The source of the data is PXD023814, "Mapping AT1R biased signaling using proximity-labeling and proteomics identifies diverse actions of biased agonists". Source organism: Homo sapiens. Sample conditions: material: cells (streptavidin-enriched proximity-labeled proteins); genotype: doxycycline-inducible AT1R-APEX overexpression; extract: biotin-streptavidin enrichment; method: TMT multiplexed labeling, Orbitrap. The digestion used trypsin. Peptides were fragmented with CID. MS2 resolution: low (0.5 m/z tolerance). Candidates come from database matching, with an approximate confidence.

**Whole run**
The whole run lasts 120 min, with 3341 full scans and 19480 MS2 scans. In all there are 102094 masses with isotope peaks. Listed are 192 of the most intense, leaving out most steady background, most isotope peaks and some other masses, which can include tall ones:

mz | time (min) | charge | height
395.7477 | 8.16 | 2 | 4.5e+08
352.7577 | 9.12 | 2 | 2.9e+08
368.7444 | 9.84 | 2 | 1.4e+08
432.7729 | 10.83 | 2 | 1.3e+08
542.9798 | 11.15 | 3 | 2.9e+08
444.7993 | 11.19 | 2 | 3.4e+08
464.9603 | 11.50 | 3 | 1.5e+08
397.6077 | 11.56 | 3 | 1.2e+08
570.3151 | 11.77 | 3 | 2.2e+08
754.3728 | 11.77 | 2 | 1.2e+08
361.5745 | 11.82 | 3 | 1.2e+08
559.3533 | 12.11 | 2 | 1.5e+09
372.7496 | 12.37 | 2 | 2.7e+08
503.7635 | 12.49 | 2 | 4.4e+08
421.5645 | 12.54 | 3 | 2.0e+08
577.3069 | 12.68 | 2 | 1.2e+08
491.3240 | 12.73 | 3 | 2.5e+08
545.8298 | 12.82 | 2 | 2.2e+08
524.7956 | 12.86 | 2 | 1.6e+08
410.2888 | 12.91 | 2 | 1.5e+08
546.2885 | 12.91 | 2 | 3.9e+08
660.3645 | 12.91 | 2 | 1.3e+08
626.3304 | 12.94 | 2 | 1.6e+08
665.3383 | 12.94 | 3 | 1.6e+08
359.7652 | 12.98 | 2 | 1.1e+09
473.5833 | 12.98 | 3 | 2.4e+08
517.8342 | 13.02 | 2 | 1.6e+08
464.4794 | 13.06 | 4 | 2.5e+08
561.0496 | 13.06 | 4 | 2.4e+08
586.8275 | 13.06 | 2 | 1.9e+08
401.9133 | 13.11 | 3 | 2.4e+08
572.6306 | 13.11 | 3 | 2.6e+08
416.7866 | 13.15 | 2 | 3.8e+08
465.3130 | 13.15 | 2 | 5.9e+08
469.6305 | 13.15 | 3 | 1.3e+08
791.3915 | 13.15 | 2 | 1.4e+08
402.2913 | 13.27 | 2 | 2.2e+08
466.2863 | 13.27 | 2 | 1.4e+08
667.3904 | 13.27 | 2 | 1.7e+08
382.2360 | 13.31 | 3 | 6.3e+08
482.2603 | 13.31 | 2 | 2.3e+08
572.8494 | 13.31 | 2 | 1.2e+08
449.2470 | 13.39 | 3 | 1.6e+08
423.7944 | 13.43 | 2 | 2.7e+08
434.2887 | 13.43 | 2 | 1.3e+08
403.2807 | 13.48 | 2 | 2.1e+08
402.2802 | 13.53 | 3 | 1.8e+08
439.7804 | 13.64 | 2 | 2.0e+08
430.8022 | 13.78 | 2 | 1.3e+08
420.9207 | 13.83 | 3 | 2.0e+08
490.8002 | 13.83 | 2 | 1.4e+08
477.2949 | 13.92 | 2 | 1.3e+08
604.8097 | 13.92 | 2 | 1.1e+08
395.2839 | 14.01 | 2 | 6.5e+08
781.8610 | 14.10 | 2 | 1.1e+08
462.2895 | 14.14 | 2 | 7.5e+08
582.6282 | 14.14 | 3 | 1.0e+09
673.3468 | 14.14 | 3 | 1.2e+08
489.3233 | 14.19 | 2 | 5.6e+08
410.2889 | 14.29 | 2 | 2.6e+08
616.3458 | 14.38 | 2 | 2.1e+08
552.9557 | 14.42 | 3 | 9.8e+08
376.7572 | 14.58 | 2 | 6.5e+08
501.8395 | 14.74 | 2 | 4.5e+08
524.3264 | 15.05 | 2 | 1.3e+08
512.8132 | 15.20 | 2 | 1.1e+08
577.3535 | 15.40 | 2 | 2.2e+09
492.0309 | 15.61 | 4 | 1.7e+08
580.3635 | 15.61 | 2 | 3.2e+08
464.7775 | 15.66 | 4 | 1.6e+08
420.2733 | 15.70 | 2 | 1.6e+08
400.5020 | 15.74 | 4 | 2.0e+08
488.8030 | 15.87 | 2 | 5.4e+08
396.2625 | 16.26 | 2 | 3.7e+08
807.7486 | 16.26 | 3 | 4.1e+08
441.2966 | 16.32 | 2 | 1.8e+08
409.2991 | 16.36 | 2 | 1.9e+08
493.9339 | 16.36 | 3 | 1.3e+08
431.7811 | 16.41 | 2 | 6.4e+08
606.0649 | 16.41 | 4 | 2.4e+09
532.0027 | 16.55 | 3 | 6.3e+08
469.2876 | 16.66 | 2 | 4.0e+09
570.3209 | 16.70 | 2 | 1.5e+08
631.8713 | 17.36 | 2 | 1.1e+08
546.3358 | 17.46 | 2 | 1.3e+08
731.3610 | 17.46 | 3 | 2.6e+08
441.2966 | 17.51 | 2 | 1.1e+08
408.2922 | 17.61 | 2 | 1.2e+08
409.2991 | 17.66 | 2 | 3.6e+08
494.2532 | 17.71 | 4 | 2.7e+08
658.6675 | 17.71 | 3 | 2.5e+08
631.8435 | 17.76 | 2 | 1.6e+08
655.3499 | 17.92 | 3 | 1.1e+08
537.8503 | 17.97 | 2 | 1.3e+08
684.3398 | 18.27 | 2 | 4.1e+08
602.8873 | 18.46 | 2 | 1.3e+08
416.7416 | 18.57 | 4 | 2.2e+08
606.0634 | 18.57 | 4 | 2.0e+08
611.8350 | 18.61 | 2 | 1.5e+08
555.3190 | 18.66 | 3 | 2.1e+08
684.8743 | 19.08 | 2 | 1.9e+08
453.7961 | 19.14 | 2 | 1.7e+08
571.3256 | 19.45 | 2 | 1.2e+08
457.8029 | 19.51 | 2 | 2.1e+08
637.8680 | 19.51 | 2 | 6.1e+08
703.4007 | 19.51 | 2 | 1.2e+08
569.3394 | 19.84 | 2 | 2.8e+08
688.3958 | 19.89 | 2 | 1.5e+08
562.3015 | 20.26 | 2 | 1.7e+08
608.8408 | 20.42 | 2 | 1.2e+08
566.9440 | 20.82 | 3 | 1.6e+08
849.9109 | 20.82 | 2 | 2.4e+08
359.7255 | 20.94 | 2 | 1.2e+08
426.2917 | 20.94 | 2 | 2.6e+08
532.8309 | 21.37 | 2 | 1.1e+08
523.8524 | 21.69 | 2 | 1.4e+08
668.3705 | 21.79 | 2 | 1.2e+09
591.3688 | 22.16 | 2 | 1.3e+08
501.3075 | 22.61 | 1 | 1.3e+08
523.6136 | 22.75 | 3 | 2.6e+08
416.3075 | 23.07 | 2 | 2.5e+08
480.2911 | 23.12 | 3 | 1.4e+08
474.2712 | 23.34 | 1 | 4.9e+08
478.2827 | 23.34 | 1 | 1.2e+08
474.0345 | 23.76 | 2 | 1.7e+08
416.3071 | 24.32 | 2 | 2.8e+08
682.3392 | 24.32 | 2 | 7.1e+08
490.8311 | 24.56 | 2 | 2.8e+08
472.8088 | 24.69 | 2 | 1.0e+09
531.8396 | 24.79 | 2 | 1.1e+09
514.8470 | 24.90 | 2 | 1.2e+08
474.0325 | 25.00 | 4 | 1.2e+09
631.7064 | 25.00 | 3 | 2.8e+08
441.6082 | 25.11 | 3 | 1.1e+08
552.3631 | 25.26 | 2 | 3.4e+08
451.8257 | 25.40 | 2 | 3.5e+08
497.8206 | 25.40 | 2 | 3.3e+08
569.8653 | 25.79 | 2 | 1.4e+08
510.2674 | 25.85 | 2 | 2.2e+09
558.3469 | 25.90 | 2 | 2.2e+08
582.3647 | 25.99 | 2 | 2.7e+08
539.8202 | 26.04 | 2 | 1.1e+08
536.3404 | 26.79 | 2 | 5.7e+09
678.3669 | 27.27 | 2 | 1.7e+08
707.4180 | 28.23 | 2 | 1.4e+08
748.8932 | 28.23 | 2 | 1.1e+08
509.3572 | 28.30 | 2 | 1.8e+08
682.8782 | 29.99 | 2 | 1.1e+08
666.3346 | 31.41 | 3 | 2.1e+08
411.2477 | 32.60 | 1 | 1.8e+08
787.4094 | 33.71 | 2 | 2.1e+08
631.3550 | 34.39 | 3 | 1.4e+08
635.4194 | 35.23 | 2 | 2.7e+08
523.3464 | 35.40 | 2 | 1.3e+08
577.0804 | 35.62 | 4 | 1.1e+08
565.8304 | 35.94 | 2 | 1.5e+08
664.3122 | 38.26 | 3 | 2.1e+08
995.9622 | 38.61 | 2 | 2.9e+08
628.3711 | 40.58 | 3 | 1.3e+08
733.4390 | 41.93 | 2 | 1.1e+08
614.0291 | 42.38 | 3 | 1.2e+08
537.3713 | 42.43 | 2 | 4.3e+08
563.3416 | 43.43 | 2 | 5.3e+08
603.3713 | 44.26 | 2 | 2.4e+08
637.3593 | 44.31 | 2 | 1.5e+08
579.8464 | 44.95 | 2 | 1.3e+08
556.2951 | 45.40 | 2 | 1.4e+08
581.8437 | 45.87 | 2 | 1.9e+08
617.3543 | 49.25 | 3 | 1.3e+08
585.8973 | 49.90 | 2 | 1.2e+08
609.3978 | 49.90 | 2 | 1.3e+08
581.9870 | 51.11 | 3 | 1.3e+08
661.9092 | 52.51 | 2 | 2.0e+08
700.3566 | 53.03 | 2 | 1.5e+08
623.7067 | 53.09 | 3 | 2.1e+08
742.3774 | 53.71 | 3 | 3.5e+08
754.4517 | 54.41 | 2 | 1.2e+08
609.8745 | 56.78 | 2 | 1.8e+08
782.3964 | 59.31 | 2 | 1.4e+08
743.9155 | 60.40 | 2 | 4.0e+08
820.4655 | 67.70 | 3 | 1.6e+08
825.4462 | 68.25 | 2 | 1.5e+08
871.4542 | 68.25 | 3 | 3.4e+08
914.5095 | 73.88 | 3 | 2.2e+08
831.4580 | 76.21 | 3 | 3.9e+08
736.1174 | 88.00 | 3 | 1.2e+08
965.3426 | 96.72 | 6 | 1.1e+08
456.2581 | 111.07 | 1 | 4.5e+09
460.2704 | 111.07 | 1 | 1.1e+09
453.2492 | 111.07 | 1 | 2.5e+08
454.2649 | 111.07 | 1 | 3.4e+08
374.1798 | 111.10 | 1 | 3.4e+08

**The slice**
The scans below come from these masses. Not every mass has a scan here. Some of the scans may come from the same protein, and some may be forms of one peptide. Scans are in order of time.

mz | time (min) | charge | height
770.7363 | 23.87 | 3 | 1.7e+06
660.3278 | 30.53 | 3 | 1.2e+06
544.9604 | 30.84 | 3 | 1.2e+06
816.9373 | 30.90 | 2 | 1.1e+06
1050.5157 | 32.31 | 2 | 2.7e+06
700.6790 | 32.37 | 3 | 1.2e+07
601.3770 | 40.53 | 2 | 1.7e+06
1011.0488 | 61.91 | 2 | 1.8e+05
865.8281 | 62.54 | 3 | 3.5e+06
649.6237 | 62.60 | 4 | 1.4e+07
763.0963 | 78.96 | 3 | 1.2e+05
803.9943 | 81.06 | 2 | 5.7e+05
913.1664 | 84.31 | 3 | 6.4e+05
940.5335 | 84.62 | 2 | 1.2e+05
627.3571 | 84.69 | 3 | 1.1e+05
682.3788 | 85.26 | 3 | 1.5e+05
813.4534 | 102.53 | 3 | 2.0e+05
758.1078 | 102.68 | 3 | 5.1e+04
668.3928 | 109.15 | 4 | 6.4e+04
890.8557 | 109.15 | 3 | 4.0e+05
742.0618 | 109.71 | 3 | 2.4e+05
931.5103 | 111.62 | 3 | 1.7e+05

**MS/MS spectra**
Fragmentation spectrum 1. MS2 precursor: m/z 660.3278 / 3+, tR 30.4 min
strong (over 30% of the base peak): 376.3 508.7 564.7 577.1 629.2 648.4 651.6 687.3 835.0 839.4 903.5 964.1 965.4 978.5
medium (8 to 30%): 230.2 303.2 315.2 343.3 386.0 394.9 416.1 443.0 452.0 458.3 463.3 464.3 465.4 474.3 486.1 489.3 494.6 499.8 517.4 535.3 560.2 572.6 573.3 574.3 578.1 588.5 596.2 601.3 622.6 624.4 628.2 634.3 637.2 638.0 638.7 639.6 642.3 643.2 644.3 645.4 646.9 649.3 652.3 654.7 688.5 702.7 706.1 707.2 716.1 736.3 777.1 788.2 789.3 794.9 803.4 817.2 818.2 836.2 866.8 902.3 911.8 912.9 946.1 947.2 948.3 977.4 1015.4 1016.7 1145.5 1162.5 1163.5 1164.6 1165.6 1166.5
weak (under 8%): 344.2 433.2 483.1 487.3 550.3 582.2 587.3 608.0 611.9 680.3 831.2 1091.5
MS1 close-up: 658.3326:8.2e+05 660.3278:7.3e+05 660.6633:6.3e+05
Hits: {"[+229.1629]-SVTGLTNIEEENC[+57.0215]QR": "confident, 99%"}
Explained peaks: 303.2: y2 +QR, 463.3: y3 +C[+57.0215], 577.1: y4 +N, 706.1: y5 +E, 835.0: y6 +E, 964.1: y7 +E, 483.1: y7++, 596.2: y9++ +NI, 646.9: y10++ +T, 416.1: b2 +[+229.1629]-SV, 687.3: b5 +TGL, 788.2: b6 +T, 902.3: b7 +N, 452.0: b7++, 1015.4: b8 +I, 508.7: b8++, 572.6: b9++ +E, 637.2: b10++ +E, 839.4: b13++ +ENC[+57.0215], 817.2: y6-H2O, 818.2: y6-NH3, 587.3: y9-H2O++, 489.3: a3

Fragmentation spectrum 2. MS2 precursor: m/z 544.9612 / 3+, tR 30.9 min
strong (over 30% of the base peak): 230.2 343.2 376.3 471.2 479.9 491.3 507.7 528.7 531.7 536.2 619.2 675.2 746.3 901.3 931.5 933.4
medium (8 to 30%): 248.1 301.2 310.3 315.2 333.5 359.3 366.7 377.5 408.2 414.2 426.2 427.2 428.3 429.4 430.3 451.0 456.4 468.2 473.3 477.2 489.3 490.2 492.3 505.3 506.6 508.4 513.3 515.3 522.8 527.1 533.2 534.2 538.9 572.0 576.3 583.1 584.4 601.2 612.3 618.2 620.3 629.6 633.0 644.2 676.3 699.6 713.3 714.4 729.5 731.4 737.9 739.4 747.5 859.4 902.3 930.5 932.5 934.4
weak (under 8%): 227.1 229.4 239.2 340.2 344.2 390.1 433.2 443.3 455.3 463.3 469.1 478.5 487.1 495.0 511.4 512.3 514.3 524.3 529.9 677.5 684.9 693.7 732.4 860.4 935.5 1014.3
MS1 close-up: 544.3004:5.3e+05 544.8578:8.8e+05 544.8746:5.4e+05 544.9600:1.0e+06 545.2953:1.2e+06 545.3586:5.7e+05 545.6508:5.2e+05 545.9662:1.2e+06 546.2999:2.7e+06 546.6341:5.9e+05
Hits: {"[+229.1629]-AC[+57.0215]DVPELQDK[+229.1629]": "confident, 99%"}
Explained peaks: 376.3: y1 +K[+229.1629], 491.3: y2 +D, 619.2: y3 +Q, 479.9: y6++ +PEL, 301.2: b1 +[+229.1629]-A, 576.3: b3 +C[+57.0215]D, 675.2: b4 +V, 901.3: b6 +PE, 1014.3: b7 +L, 507.7: b7++, 572.0: b8++ +Q, 629.6: b9++ +D, 473.3: y2-H2O, 601.2: y3-H2O, 433.2: a2, 377.5: y1 iso1, 492.3: y2 iso1, 620.3: y3 iso1, 676.3: b4 iso1, 902.3: b6 iso1

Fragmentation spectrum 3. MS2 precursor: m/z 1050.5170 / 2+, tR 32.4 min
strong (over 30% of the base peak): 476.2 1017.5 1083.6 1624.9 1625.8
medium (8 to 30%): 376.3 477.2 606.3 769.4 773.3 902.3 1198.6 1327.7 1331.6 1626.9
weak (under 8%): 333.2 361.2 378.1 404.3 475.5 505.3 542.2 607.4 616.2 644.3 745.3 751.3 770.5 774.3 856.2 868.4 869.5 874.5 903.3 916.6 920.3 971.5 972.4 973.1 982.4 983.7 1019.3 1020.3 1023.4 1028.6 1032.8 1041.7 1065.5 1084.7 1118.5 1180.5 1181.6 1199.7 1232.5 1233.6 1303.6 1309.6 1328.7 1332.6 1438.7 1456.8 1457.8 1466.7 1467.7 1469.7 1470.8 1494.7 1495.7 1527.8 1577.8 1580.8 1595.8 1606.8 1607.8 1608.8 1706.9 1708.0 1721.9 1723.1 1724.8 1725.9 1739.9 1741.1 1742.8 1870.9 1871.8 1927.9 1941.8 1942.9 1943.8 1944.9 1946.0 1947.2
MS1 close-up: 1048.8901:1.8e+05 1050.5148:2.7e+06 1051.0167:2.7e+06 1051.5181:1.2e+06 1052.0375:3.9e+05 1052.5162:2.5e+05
Hits: {"[+229.1629]-MDPAEEDTNVYTEK[+229.1629]": "confident, 99%"}
Explained peaks: 376.3: y1 +K[+229.1629], 505.3: y2 +E, 606.3: y3 +T, 769.4: y4 +Y, 868.4: y5 +V, 982.4: y6 +N, 1083.6: y7 +T, 1198.6: y8 +D, 1327.7: y9 +E, 1456.8: y10 +E, 1624.9: y12 +PA, 1739.9: y13 +D, 361.2: b1 +[+229.1629]-M, 476.2: b2 +D, 644.3: b4 +PA, 773.3: b5 +E, 902.3: b6 +E, 1017.5: b7 +D, 1118.5: b8 +T, 1232.5: b9 +N, 1331.6: b10 +V, 1494.7: b11 +Y, 1595.8: b12 +T, 1724.8: b13 +E, 1606.8: y12-H2O, 333.2: a1, 745.3: a5, 1041.7: precursor-H2O++, 477.2: b2 iso1, 607.4: y3 iso1, 770.5: y4 iso1, 774.3: b5 iso1, 869.5: y5 iso1, 903.3: b6 iso1, 1084.7: y7 iso1, 1199.7: y8 iso1, 1233.6: b9 iso1, 1328.7: y9 iso1, 1332.6: b10 iso1, 1457.8: y10 iso1, 1495.7: b11 iso1, 1625.8: y12 iso1, 1725.9: b13 iso1, 1741.1: y13 iso1

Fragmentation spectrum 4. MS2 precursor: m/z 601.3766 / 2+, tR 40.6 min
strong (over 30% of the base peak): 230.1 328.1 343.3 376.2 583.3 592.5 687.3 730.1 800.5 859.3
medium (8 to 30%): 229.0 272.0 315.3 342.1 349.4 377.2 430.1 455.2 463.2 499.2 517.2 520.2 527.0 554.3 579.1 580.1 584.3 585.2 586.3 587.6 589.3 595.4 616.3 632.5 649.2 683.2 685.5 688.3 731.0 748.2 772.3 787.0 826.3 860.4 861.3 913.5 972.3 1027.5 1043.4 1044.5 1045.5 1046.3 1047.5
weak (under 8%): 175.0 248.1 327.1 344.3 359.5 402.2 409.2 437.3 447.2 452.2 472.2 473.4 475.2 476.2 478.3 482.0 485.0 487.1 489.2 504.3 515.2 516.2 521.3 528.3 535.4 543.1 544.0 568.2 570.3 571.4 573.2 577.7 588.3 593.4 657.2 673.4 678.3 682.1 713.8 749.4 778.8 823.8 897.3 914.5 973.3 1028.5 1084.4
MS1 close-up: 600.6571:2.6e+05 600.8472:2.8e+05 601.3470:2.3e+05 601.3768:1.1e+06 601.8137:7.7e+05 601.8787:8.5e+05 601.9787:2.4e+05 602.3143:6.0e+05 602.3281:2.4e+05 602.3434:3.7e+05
Hits: {"[+229.1629]-LSSVALINR": "confident, 99%"}
Explained peaks: 175.0: y1 +R, 515.2: y4 +LIN, 586.3: y5 +A, 685.5: y6 +V, 772.3: y7 +S, 859.3: y8 +S, 343.3: b1 +[+229.1629]-L, 430.1: b2 +S, 517.2: b3 +S, 616.3: b4 +V, 687.3: b5 +A, 800.5: b6 +L, 913.5: b7 +I, 1027.5: b8 +N, 272.0: y2-NH3, 499.2: b3-H2O, 315.3: a1, 489.2: a3, 592.5: precursor-H2O++, 688.3: b5 iso1, 860.4: y8 iso1, 914.5: b7 iso1, 1028.5: b8 iso1

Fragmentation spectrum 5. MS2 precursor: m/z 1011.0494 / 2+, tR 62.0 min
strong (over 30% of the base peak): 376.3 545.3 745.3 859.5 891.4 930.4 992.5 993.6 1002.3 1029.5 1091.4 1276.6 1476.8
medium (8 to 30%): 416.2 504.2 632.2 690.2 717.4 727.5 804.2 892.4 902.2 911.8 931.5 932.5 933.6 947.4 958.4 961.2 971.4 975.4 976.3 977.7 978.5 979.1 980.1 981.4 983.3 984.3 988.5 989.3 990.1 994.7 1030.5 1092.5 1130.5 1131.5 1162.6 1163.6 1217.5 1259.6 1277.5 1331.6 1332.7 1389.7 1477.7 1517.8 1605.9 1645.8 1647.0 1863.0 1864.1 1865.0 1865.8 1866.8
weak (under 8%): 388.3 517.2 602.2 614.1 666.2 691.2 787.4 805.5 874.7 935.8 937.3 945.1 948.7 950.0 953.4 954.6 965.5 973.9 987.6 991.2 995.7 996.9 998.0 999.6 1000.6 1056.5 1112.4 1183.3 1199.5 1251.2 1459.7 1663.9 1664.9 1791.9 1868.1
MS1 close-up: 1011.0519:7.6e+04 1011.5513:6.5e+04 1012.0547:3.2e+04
Hits: {"[+229.1629]-WESLNAVTSNWQK[+229.1629]": "confident, 99%"}
Explained peaks: 376.3: y1 +K[+229.1629], 504.2: y2 +Q, 690.2: y3 +W, 804.2: y4 +N, 891.4: y5 +S, 992.5: y6 +T, 1091.4: y7 +V, 1162.6: y8 +A, 1276.6: y9 +N, 1389.7: y10 +L, 1476.8: y11 +S, 1605.9: y12 +E, 416.2: b1 +[+229.1629]-W, 545.3: b2 +E, 632.2: b3 +S, 745.3: b4 +L, 859.5: b5 +N, 930.4: b6 +A, 1029.5: b7 +V, 1130.5: b8 +T, 1217.5: b9 +S, 1331.6: b10 +N, 1517.8: b11 +W, 1645.8: b12 +Q, 787.4: y4-NH3, 975.4: y6-NH3, 1259.6: y9-NH3, 1459.7: y11-NH3, 614.1: b3-H2O, 727.5: b4-H2O, 1112.4: b8-H2O, 1199.5: b9-H2O, 388.3: a1, 517.2: a2, 717.4: a4, 1002.3: precursor-H2O++, 691.2: y3 iso1, 892.4: y5 iso1, 931.5: b6 iso1, 976.3: y6-NH3 iso1, 993.6: y6 iso1, 1030.5: b7 iso1, 1092.5: y7 iso1, 1131.5: b8 iso1, 1163.6: y8 iso1, 1277.5: y9 iso1, 1332.7: b10 iso1, 1477.7: y11 iso1, 1647.0: b12 iso1

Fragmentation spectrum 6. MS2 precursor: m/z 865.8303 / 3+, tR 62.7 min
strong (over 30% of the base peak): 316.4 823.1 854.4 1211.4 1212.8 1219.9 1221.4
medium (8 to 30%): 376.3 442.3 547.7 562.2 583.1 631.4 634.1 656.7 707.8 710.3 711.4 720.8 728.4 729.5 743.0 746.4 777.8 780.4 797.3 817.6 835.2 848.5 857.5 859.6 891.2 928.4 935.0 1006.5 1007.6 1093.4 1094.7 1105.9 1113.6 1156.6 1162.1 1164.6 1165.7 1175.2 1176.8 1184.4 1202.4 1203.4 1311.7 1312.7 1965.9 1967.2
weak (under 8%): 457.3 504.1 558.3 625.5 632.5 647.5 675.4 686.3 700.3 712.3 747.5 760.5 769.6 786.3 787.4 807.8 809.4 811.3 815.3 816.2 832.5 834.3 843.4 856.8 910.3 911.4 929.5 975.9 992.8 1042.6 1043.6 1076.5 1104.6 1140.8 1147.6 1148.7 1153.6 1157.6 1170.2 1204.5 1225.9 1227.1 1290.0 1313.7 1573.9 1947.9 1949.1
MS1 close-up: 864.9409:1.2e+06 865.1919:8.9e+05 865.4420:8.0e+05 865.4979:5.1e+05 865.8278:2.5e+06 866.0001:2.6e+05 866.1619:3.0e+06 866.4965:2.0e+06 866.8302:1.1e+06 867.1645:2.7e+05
Hits: {"EQIK[+229.1629]SLNNQFASFIDK[+229.1629]VR": "confident, 99%"}
Explained peaks: 631.4: y3 +K[+229.1629]VR, 316.4: y3++, 746.4: y4 +D, 859.6: y5 +I, 1006.5: y6 +F, 1164.6: y8 +AS, 583.1: y8++, 1311.7: y9 +F, 656.7: y9++, 720.8: y10++ +Q, 777.8: y11++ +N, 834.3: y12++ +N, 891.2: y13++ +L, 935.0: y14++ +S, 1113.6: y15++ +K[+229.1629], 780.4: y16+++ +I, 823.1: y17+++ +Q, 728.4: b4, 815.3: b5 +S, 928.4: b6 +L, 1042.6: b7 +N, 1156.6: b8 +N, 1162.1: b16++, 1211.4: b17++ +V, 1076.5: y7-NH3, 1147.6: y8-NH3, 647.5: y9-H2O++, 710.3: b4-H2O, 797.3: b5-H2O, 743.0: b11-H2O++, 786.3: b12-H2O++, 1947.9: b15-NH3, 700.3: a4, 787.4: a5, 707.8: b10-NH3++ or b10-H2O++, 711.4: b4-NH3 or y10-H2O++, 632.5: y3 iso1, 729.5: b4 iso1, 747.5: y4 iso1, 816.2: b5 iso1, 929.5: b6 iso1, 1148.7: y8-NH3 iso1, 1157.6: b8 iso1, 1949.1: b15-NH3 iso1

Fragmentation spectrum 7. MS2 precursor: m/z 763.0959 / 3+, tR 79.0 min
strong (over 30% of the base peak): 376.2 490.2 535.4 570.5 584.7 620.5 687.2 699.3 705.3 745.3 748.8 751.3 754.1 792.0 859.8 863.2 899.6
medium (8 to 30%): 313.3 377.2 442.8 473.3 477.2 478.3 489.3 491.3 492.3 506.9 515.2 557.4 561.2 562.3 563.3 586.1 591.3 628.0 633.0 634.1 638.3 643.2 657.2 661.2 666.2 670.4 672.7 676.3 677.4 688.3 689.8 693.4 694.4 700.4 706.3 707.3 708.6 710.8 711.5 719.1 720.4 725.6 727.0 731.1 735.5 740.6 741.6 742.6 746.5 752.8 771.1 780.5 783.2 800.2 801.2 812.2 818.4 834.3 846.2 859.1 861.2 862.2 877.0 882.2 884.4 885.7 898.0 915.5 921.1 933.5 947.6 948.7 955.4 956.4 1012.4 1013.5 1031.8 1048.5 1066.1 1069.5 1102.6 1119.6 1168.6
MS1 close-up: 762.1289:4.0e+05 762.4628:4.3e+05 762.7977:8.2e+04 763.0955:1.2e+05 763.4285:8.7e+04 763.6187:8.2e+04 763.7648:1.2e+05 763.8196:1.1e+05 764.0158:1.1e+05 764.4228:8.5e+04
Hits: {"[+229.1629]-MSLPLLAGGVADDINTNK[+229.1629]": "confident, 99%"}
Explained peaks: 376.2: y1 +K[+229.1629], 490.2: y2 +N, 591.3: y3 +T, 705.3: y4 +N, 818.4: y5 +I, 933.5: y6 +D, 1048.5: y7 +D, 1119.6: y8 +A, 638.3: y10++ +GV, 561.2: b3 +[+229.1629]-MSL, 884.4: b6 +PLL, 955.4: b7 +A, 1012.4: b8 +G, 1069.5: b9 +G, 535.4: b9++, 1168.6: b10 +V, 584.7: b10++, 620.5: b11++ +A, 735.5: b13++ +DD, 792.0: b14++ +I, 899.6: b16++ +NT, 377.2: y1 iso1, 706.3: y4 iso1, 1013.5: b8 iso1

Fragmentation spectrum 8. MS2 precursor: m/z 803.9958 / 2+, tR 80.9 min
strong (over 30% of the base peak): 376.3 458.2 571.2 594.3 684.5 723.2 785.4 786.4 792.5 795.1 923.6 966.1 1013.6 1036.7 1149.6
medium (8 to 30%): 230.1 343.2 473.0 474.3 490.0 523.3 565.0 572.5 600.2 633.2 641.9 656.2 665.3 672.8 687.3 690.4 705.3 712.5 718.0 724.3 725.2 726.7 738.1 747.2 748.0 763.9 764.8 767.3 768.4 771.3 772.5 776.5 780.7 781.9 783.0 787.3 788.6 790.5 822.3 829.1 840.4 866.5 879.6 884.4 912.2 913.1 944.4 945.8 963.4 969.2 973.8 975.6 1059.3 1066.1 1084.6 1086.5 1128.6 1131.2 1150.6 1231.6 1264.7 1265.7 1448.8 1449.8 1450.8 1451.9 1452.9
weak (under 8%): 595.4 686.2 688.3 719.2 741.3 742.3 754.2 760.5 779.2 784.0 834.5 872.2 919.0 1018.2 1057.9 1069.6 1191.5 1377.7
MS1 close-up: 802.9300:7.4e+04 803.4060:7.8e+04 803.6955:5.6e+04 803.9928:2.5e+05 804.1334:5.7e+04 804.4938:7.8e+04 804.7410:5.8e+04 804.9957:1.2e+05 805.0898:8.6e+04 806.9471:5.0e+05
Hits: {"[+229.1629]-LDLITVEAFK[+229.1629]": "confident, 99%"}
Explained peaks: 376.3: y1 +K[+229.1629], 523.3: y2 +F, 594.3: y3 +A, 723.2: y4 +E, 822.3: y5 +V, 923.6: y6 +T, 1036.7: y7 +I, 1149.6: y8 +L, 1264.7: y9 +D, 343.2: b1 +[+229.1629]-L, 458.2: b2 +D, 571.2: b3 +L, 684.5: b4 +I, 785.4: b5 +T, 884.4: b6 +V, 1013.6: b7 +E, 1084.6: b8 +A, 1231.6: b9 +F, 705.3: y4-H2O, 866.5: b6-H2O, 795.1: precursor-H2O++, 595.4: y3 iso1, 724.3: y4 iso1, 1150.6: y8 iso1, 1265.7: y9 iso1

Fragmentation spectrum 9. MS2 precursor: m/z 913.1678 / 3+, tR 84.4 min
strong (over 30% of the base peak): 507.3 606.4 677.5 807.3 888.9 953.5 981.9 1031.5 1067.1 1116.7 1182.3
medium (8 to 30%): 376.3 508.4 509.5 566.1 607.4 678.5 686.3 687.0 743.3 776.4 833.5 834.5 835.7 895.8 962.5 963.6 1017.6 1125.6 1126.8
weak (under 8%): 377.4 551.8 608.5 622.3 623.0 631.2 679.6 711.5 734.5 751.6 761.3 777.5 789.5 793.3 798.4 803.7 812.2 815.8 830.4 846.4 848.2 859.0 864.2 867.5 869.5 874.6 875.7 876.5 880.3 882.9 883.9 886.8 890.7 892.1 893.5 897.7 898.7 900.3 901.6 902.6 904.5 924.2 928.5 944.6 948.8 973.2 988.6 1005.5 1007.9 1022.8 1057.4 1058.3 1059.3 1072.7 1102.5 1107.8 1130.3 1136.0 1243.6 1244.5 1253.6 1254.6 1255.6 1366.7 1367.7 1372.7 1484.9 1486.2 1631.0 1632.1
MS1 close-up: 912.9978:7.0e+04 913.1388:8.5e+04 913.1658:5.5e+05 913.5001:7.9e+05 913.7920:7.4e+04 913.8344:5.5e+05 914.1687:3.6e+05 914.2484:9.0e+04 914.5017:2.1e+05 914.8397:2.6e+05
Hits: {"[+229.1629]-MLHYQDLLQLQYEGVAVMK[+229.1629]": "confident, 99%"}
Explained peaks: 376.3: y1 +K[+229.1629], 507.3: y2 +M, 606.4: y3 +V, 677.5: y4 +A, 776.4: y5 +V, 833.5: y6 +G, 962.5: y7 +E, 1125.6: y8 +Y, 1366.7: y10 +LQ, 1017.6: b6, 509.5: b6++, 566.1: b7++ +L, 686.3: b9++ +LQ, 1484.9: b10 +L, 743.3: b10++, 807.3: b11++ +Q, 888.9: b12++ +Y, 981.9: b14++ +EG, 377.4: y1 iso1, 508.4: y2 iso1, 607.4: y3 iso1, 678.5: y4 iso1, 777.5: y5 iso1, 834.5: y6 iso1, 963.6: y7 iso1, 1367.7: y10 iso1

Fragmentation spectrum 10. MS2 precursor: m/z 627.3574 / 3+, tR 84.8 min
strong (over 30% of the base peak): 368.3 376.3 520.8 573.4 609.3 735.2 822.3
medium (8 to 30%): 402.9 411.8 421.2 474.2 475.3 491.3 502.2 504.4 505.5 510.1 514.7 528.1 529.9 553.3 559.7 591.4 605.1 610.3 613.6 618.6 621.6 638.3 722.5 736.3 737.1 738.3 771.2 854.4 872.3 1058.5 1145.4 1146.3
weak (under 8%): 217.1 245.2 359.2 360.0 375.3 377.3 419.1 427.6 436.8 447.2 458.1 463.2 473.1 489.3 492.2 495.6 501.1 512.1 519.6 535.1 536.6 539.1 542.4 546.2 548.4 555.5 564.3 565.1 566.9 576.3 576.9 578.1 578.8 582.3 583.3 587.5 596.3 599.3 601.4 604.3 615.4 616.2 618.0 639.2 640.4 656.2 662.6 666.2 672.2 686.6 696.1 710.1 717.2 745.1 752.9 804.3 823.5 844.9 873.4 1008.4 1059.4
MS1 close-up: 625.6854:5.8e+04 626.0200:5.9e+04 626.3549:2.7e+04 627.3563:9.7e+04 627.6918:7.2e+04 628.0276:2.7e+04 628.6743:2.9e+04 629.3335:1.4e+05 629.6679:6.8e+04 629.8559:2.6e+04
Hits: {"[+229.1629]-LSLEVTWSPFDK[+229.1629]": "confident, 99%"}
Explained peaks: 376.3: y1 +K[+229.1629], 491.3: y2 +D, 638.3: y3 +F, 735.2: y4 +P, 368.3: y4++, 822.3: y5 +S, 411.8: y5++, 1008.4: y6 +W, 605.1: y8++ +VT, 672.2: b4, 771.2: b5 +V, 872.3: b6 +T, 1058.5: b7 +W, 529.9: b7++, 1145.4: b8 +S, 573.4: b8++, 473.1: y2-H2O, 804.3: y5-H2O, 854.4: b6-H2O, 520.8: b7-H2O++, 377.3: y1 iso1, 492.2: y2 iso1, 639.2: y3 iso1, 736.3: y4 iso1, 873.4: b6 iso1, 1059.4: b7 iso1

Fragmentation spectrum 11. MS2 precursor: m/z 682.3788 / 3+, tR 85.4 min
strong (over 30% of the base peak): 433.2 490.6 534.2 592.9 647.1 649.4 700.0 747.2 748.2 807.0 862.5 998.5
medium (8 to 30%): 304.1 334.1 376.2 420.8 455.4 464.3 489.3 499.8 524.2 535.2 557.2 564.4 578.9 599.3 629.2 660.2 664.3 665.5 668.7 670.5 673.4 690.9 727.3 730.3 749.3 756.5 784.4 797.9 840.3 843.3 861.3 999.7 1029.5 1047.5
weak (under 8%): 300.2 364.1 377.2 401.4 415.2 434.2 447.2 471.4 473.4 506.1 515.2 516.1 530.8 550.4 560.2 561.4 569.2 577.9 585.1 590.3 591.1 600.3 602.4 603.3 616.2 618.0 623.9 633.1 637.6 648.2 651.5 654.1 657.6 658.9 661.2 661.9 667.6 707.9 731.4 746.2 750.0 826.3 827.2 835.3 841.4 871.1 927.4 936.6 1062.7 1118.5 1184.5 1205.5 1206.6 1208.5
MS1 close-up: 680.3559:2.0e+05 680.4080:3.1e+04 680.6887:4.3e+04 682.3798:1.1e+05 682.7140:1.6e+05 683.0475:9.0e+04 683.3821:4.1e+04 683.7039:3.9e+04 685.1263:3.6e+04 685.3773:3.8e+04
Hits: {"[+229.1629]-QLQQLSAWLTLTEER": "confident, 99%"}
Explained peaks: 304.1: y2 +ER, 433.2: y3 +E, 534.2: y4 +T, 647.1: y5 +L, 748.2: y6 +T, 861.3: y7 +L, 1047.5: y8 +W, 524.2: y8++, 1118.5: y9 +A, 1205.5: y10 +S, 603.3: y10++, 660.2: y11++ +L, 599.3: b3 +[+229.1629]-QLQ, 727.3: b4 +Q, 840.3: b5 +L, 420.8: b5++, 998.5: b7 +SA, 499.8: b7++, 1184.5: b8 +W, 592.9: b8++, 649.4: b9++ +L, 700.0: b10++ +T, 756.5: b11++ +L, 807.0: b12++ +T, 415.2: y3-H2O, 629.2: y5-H2O, 730.3: y6-H2O, 490.6: b7-H2O++, 690.9: b10-H2O++, 747.2: b11-H2O++, 797.9: b12-H2O++, 862.5: b13-H2O++, 434.2: y3 iso1, 535.2: y4 iso1, 648.2: y5 iso1, 749.3: y6 iso1, 841.4: b5 iso1

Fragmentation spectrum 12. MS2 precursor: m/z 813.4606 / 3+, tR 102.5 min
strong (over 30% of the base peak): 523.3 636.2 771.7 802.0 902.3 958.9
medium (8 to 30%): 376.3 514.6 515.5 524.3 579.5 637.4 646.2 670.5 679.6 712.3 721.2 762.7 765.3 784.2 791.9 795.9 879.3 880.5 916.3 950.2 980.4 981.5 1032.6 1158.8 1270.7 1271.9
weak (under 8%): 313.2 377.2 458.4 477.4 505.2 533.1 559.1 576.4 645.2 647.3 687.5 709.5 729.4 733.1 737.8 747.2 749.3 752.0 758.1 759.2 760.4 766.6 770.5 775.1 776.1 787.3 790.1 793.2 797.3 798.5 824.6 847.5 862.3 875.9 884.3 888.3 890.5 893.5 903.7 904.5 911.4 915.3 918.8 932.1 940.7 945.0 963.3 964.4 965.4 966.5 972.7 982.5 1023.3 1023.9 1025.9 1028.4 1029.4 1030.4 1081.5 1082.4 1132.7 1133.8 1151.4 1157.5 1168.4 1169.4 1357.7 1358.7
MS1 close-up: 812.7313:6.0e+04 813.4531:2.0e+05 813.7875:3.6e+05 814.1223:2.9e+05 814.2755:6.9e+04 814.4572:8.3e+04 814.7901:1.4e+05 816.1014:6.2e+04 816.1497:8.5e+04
Hits: {"[+229.1629]-ALC[+57.0215]LDLLELSTTNEIFK[+229.1629]": "confident, 99%"}
Explained peaks: 376.3: y1 +K[+229.1629], 523.3: y2 +F, 636.2: y3 +I, 765.3: y4 +E, 879.3: y5 +N, 980.4: y6 +T, 1081.5: y7 +T, 1168.4: y8 +S, 762.7: y11++ +LEL, 915.3: b6, 1028.4: b7 +L, 1157.5: b8 +E, 579.5: b8++, 1270.7: b9 +L, 1357.7: b10 +S, 679.6: b10++, 902.3: b14++, 958.9: b15++ +I, 784.2: b5-H2O, 771.7: b12-H2O++, 377.2: y1 iso1, 524.3: y2 iso1, 637.4: y3 iso1, 880.5: y5 iso1

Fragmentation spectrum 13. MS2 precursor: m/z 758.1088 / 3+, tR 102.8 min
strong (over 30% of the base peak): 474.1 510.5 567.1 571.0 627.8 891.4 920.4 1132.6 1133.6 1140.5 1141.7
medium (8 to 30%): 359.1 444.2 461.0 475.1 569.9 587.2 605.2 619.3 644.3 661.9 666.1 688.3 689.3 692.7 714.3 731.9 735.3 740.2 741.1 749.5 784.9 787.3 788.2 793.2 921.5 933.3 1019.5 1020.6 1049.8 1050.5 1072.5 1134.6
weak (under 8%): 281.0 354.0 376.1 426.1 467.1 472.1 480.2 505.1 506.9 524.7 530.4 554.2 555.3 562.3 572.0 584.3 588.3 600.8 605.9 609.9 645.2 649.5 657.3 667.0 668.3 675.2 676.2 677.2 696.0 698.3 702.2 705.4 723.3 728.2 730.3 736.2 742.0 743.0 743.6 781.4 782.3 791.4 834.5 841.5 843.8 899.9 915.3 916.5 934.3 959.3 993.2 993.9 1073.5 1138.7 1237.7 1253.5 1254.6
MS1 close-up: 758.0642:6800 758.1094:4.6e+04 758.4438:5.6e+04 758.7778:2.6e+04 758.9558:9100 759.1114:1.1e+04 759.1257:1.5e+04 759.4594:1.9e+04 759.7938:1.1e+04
Hits: {"[+229.1629]-LTSLFEVLPQQVTIDAIR": "confident, 99%"}
Explained peaks: 359.1: y3 +AIR, 474.1: y4 +D, 587.2: y5 +I, 688.3: y6 +T, 787.3: y7 +V, 1140.5: y10 +PQQ, 571.0: y10++, 1253.5: y11 +L, 627.8: y11++, 444.2: b2 +[+229.1629]-LT, 644.3: b4 +SL, 791.4: b5 +F, 920.4: b6 +E, 1019.5: b7 +V, 1132.6: b8 +L, 793.2: b12++, 899.9: b14++ +TI, 1049.8: b17++ +DAI, 426.1: b2-H2O, 475.1: y4 iso1, 588.3: y5 iso1, 645.2: b4 iso1, 689.3: y6 iso1, 921.5: b6 iso1

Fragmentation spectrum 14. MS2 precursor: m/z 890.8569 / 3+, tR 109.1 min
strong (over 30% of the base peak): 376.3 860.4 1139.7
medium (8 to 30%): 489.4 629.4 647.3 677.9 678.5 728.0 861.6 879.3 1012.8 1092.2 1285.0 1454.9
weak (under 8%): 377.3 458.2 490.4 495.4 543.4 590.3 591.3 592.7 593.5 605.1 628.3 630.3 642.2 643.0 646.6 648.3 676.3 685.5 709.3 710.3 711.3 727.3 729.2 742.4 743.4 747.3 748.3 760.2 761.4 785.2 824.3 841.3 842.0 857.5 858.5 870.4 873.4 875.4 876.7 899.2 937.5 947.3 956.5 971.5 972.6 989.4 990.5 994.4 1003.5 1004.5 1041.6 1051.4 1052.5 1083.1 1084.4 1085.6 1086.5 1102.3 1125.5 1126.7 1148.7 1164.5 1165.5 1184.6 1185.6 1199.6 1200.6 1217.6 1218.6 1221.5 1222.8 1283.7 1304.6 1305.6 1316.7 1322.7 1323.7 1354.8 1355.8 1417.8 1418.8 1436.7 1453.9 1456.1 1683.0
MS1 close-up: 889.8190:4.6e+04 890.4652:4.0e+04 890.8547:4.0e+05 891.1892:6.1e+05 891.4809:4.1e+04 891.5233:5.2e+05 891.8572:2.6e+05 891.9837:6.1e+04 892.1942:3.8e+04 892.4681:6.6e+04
Hits: {"[+229.1629]-DLFAALPQVVAVDINDLGTIK[+229.1629]": "confident, 99%"}
Explained peaks: 376.3: y1 +K[+229.1629], 489.4: y2 +I, 590.3: y3 +T, 647.3: y4 +G, 875.4: y6 +DL, 1217.6: y9 +DIN, 605.1: b3 +[+229.1629]-DLF, 676.3: b4 +A, 747.3: b5 +A, 860.4: b6 +L, 1184.6: b9 +PQV, 1283.7: b10 +V, 677.9: b11++ +A, 1453.9: b12 +V, 1012.8: b17++, 629.4: y4-H2O, 742.4: y5-H2O, 971.5: y7-H2O, 972.6: y7-NH3, 1199.6: y9-H2O, 377.3: y1 iso1, 490.4: y2 iso1, 591.3: y3 iso1, 648.3: y4 iso1, 743.4: y5-H2O iso1, 748.3: b5 iso1

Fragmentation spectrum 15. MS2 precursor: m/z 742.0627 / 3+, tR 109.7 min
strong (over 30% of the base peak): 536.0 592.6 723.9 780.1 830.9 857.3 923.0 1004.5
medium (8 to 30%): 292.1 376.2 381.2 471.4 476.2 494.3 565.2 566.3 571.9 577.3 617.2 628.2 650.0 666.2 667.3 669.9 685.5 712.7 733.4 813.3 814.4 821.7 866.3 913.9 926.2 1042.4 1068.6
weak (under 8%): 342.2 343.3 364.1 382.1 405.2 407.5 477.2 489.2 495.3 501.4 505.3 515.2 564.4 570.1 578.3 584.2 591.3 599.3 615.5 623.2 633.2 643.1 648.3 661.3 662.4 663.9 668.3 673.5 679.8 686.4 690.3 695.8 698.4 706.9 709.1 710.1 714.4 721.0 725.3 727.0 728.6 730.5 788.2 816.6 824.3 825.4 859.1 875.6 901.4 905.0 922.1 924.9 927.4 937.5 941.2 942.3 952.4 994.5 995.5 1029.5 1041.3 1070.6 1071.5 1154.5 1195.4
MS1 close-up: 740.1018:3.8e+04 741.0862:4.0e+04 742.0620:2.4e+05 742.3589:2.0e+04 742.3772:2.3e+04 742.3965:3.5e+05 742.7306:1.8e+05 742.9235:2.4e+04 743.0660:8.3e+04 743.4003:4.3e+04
Hits: {"[+229.1629]-LDNLQQEIDFLTALYQA": "fairly confident, 90%"}
Explained peaks: 381.2: y3 +YQA, 494.3: y4 +L, 565.2: y5 +A, 666.2: y6 +T, 926.2: y8 +FL, 1041.3: y9 +D, 1154.5: y10 +I, 343.3: b1 +[+229.1629]-L, 685.5: b4 +DNL, 813.3: b5 +Q, 471.4: b6++ +Q, 1070.6: b7 +E, 536.0: b7++, 592.6: b8++ +I, 650.0: b9++ +D, 780.1: b11++ +FL, 830.9: b12++ +T, 866.3: b13++ +A, 923.0: b14++ +L, 476.2: y4-H2O, 648.3: y6-H2O, 1042.4: a7, 382.1: y3 iso1, 495.3: y4 iso1, 667.3: y6 iso1, 686.4: b4 iso1, 814.4: b5 iso1

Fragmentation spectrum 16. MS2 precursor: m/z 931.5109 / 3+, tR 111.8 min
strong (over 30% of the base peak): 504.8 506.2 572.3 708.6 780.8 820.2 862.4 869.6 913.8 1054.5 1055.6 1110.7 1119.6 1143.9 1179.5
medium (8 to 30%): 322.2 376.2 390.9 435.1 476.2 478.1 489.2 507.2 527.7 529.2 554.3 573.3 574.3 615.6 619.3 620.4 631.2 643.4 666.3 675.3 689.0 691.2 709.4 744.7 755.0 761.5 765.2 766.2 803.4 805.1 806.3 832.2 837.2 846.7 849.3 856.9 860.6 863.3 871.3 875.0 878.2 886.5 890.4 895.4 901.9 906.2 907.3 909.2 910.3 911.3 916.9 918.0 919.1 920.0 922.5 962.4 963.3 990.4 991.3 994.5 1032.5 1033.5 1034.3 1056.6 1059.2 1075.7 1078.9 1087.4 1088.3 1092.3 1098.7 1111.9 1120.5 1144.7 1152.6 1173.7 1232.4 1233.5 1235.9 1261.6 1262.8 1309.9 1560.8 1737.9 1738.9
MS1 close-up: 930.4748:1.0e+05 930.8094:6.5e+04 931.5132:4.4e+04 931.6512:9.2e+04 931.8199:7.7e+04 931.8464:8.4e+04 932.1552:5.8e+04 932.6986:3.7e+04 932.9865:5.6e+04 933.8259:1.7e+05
Hits: {"[+229.1629]-VNTFSALAN[+0.9840]IDLALEQGDALALFR": "leaning, 75%", "[+229.1629]-VN[+0.9840]TFSALANIDLALEQGDALALFR": "doubtful, 10%"}
Localization is not certain.
Explained peaks, taking the likeliest candidate: 322.2: y2 +FR, 435.1: y3 +L, 506.2: y4 +A, 619.3: y5 +L, 862.4: y8 +GDA, 990.4: y9 +Q, 1119.6: y10 +E, 708.6: y13++ +LAL, 691.2: b4, 849.3: b6 +SA, 962.4: b7 +L, 1261.6: b10 +AN[+0.9840]I, 1560.8: b13 +DLA, 780.8: b13++, 901.9: b15++ +LE, 994.5: b17++ +QG, 1087.4: b19++ +DA, 1143.9: b20++ +L, 1179.5: b21++ +A, 1309.9: b23++ +LF, 489.2: y4-NH3, 832.2: b6-NH3, 1232.4: y11 or y23++, 507.2: y4 iso1, 863.3: y8 iso1, 991.3: y9 iso1, 1120.5: y10 iso1

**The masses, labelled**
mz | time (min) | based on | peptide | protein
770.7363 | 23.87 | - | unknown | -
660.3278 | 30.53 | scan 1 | [+229.1629]-SVTGLTNIEEENC[+57.0215]QR | IQGAP1
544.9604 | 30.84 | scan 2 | [+229.1629]-AC[+57.0215]DVPELQDK[+229.1629] | IQGAP1
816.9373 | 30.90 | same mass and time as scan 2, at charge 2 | [+229.1629]-AC[+57.0215]DVPELQDK[+229.1629] | IQGAP1
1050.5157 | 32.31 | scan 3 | [+229.1629]-MDPAEEDTNVYTEK[+229.1629] | SDC2
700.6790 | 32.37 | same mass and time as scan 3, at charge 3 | [+229.1629]-MDPAEEDTNVYTEK[+229.1629] | SDC2
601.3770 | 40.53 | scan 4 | [+229.1629]-LSSVALINR | IQGAP1
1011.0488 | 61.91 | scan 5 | [+229.1629]-WESLNAVTSNWQK[+229.1629] | UTRN
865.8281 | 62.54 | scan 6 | EQIK[+229.1629]SLNNQFASFIDK[+229.1629]VR | KRT1 (or a close relative), a contaminant
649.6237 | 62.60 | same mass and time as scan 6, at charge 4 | EQIK[+229.1629]SLNNQFASFIDK[+229.1629]VR | KRT1 (or a close relative), a contaminant
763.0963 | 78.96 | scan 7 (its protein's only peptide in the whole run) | [+229.1629]-MSLPLLAGGVADDINTNK[+229.1629] | DLGAP5 (rests on one peptide)
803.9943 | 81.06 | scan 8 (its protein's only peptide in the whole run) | [+229.1629]-LDLITVEAFK[+229.1629] | PSMG1 (rests on one peptide)
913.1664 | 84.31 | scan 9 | [+229.1629]-MLHYQDLLQLQYEGVAVMK[+229.1629] | IQGAP1
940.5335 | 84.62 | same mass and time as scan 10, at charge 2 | [+229.1629]-LSLEVTWSPFDK[+229.1629] | RIPOR1
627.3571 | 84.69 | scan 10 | [+229.1629]-LSLEVTWSPFDK[+229.1629] | RIPOR1
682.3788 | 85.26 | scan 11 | [+229.1629]-QLQQLSAWLTLTEER | UTRN
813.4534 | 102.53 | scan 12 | [+229.1629]-ALC[+57.0215]LDLLELSTTNEIFK[+229.1629] | UTRN
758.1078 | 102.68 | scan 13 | [+229.1629]-LTSLFEVLPQQVTIDAIR | UTRN
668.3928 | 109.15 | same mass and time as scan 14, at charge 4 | [+229.1629]-DLFAALPQVVAVDINDLGTIK[+229.1629] | RIPOR1
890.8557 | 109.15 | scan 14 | [+229.1629]-DLFAALPQVVAVDINDLGTIK[+229.1629] | RIPOR1
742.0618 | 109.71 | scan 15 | [+229.1629]-LDNLQQEIDFLTALYQA | KRT1 (or a close relative), a contaminant
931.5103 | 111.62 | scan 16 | [+229.1629]-VNTFSALAN[+0.9840]IDLALEQGDALALFR (site uncertain) | IQGAP1

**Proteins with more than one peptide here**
- Scans 1, 2, 4, 9 and 16: 5 peptides of Ras GTPase-activating-like protein IQGAP1 (IQGAP1, P46940). These scans cover residues 303-326, 457-465, 482-496, 1269-1278 and 1616-1634 of its 1657 residues.
- Scans 5, 11, 12 and 13: 4 peptides of Utrophin (UTRN, P46939). These scans cover residues 247-264, 426-440, 2672-2684 and 2875-2891 of its 3433 residues.
- Scans 6 and 15: 2 peptides of Keratin, type II cytoskeletal 1 (KRT1, P04264), a common contaminant. These scans cover residues 182-199 and 305-321 of its 644 residues.
- Scans 10 and 14: 2 peptides of Rho family-interacting cell polarization regulator 1 (RIPOR1, Q6ZS17). These scans cover residues 293-325 of its 1223 residues.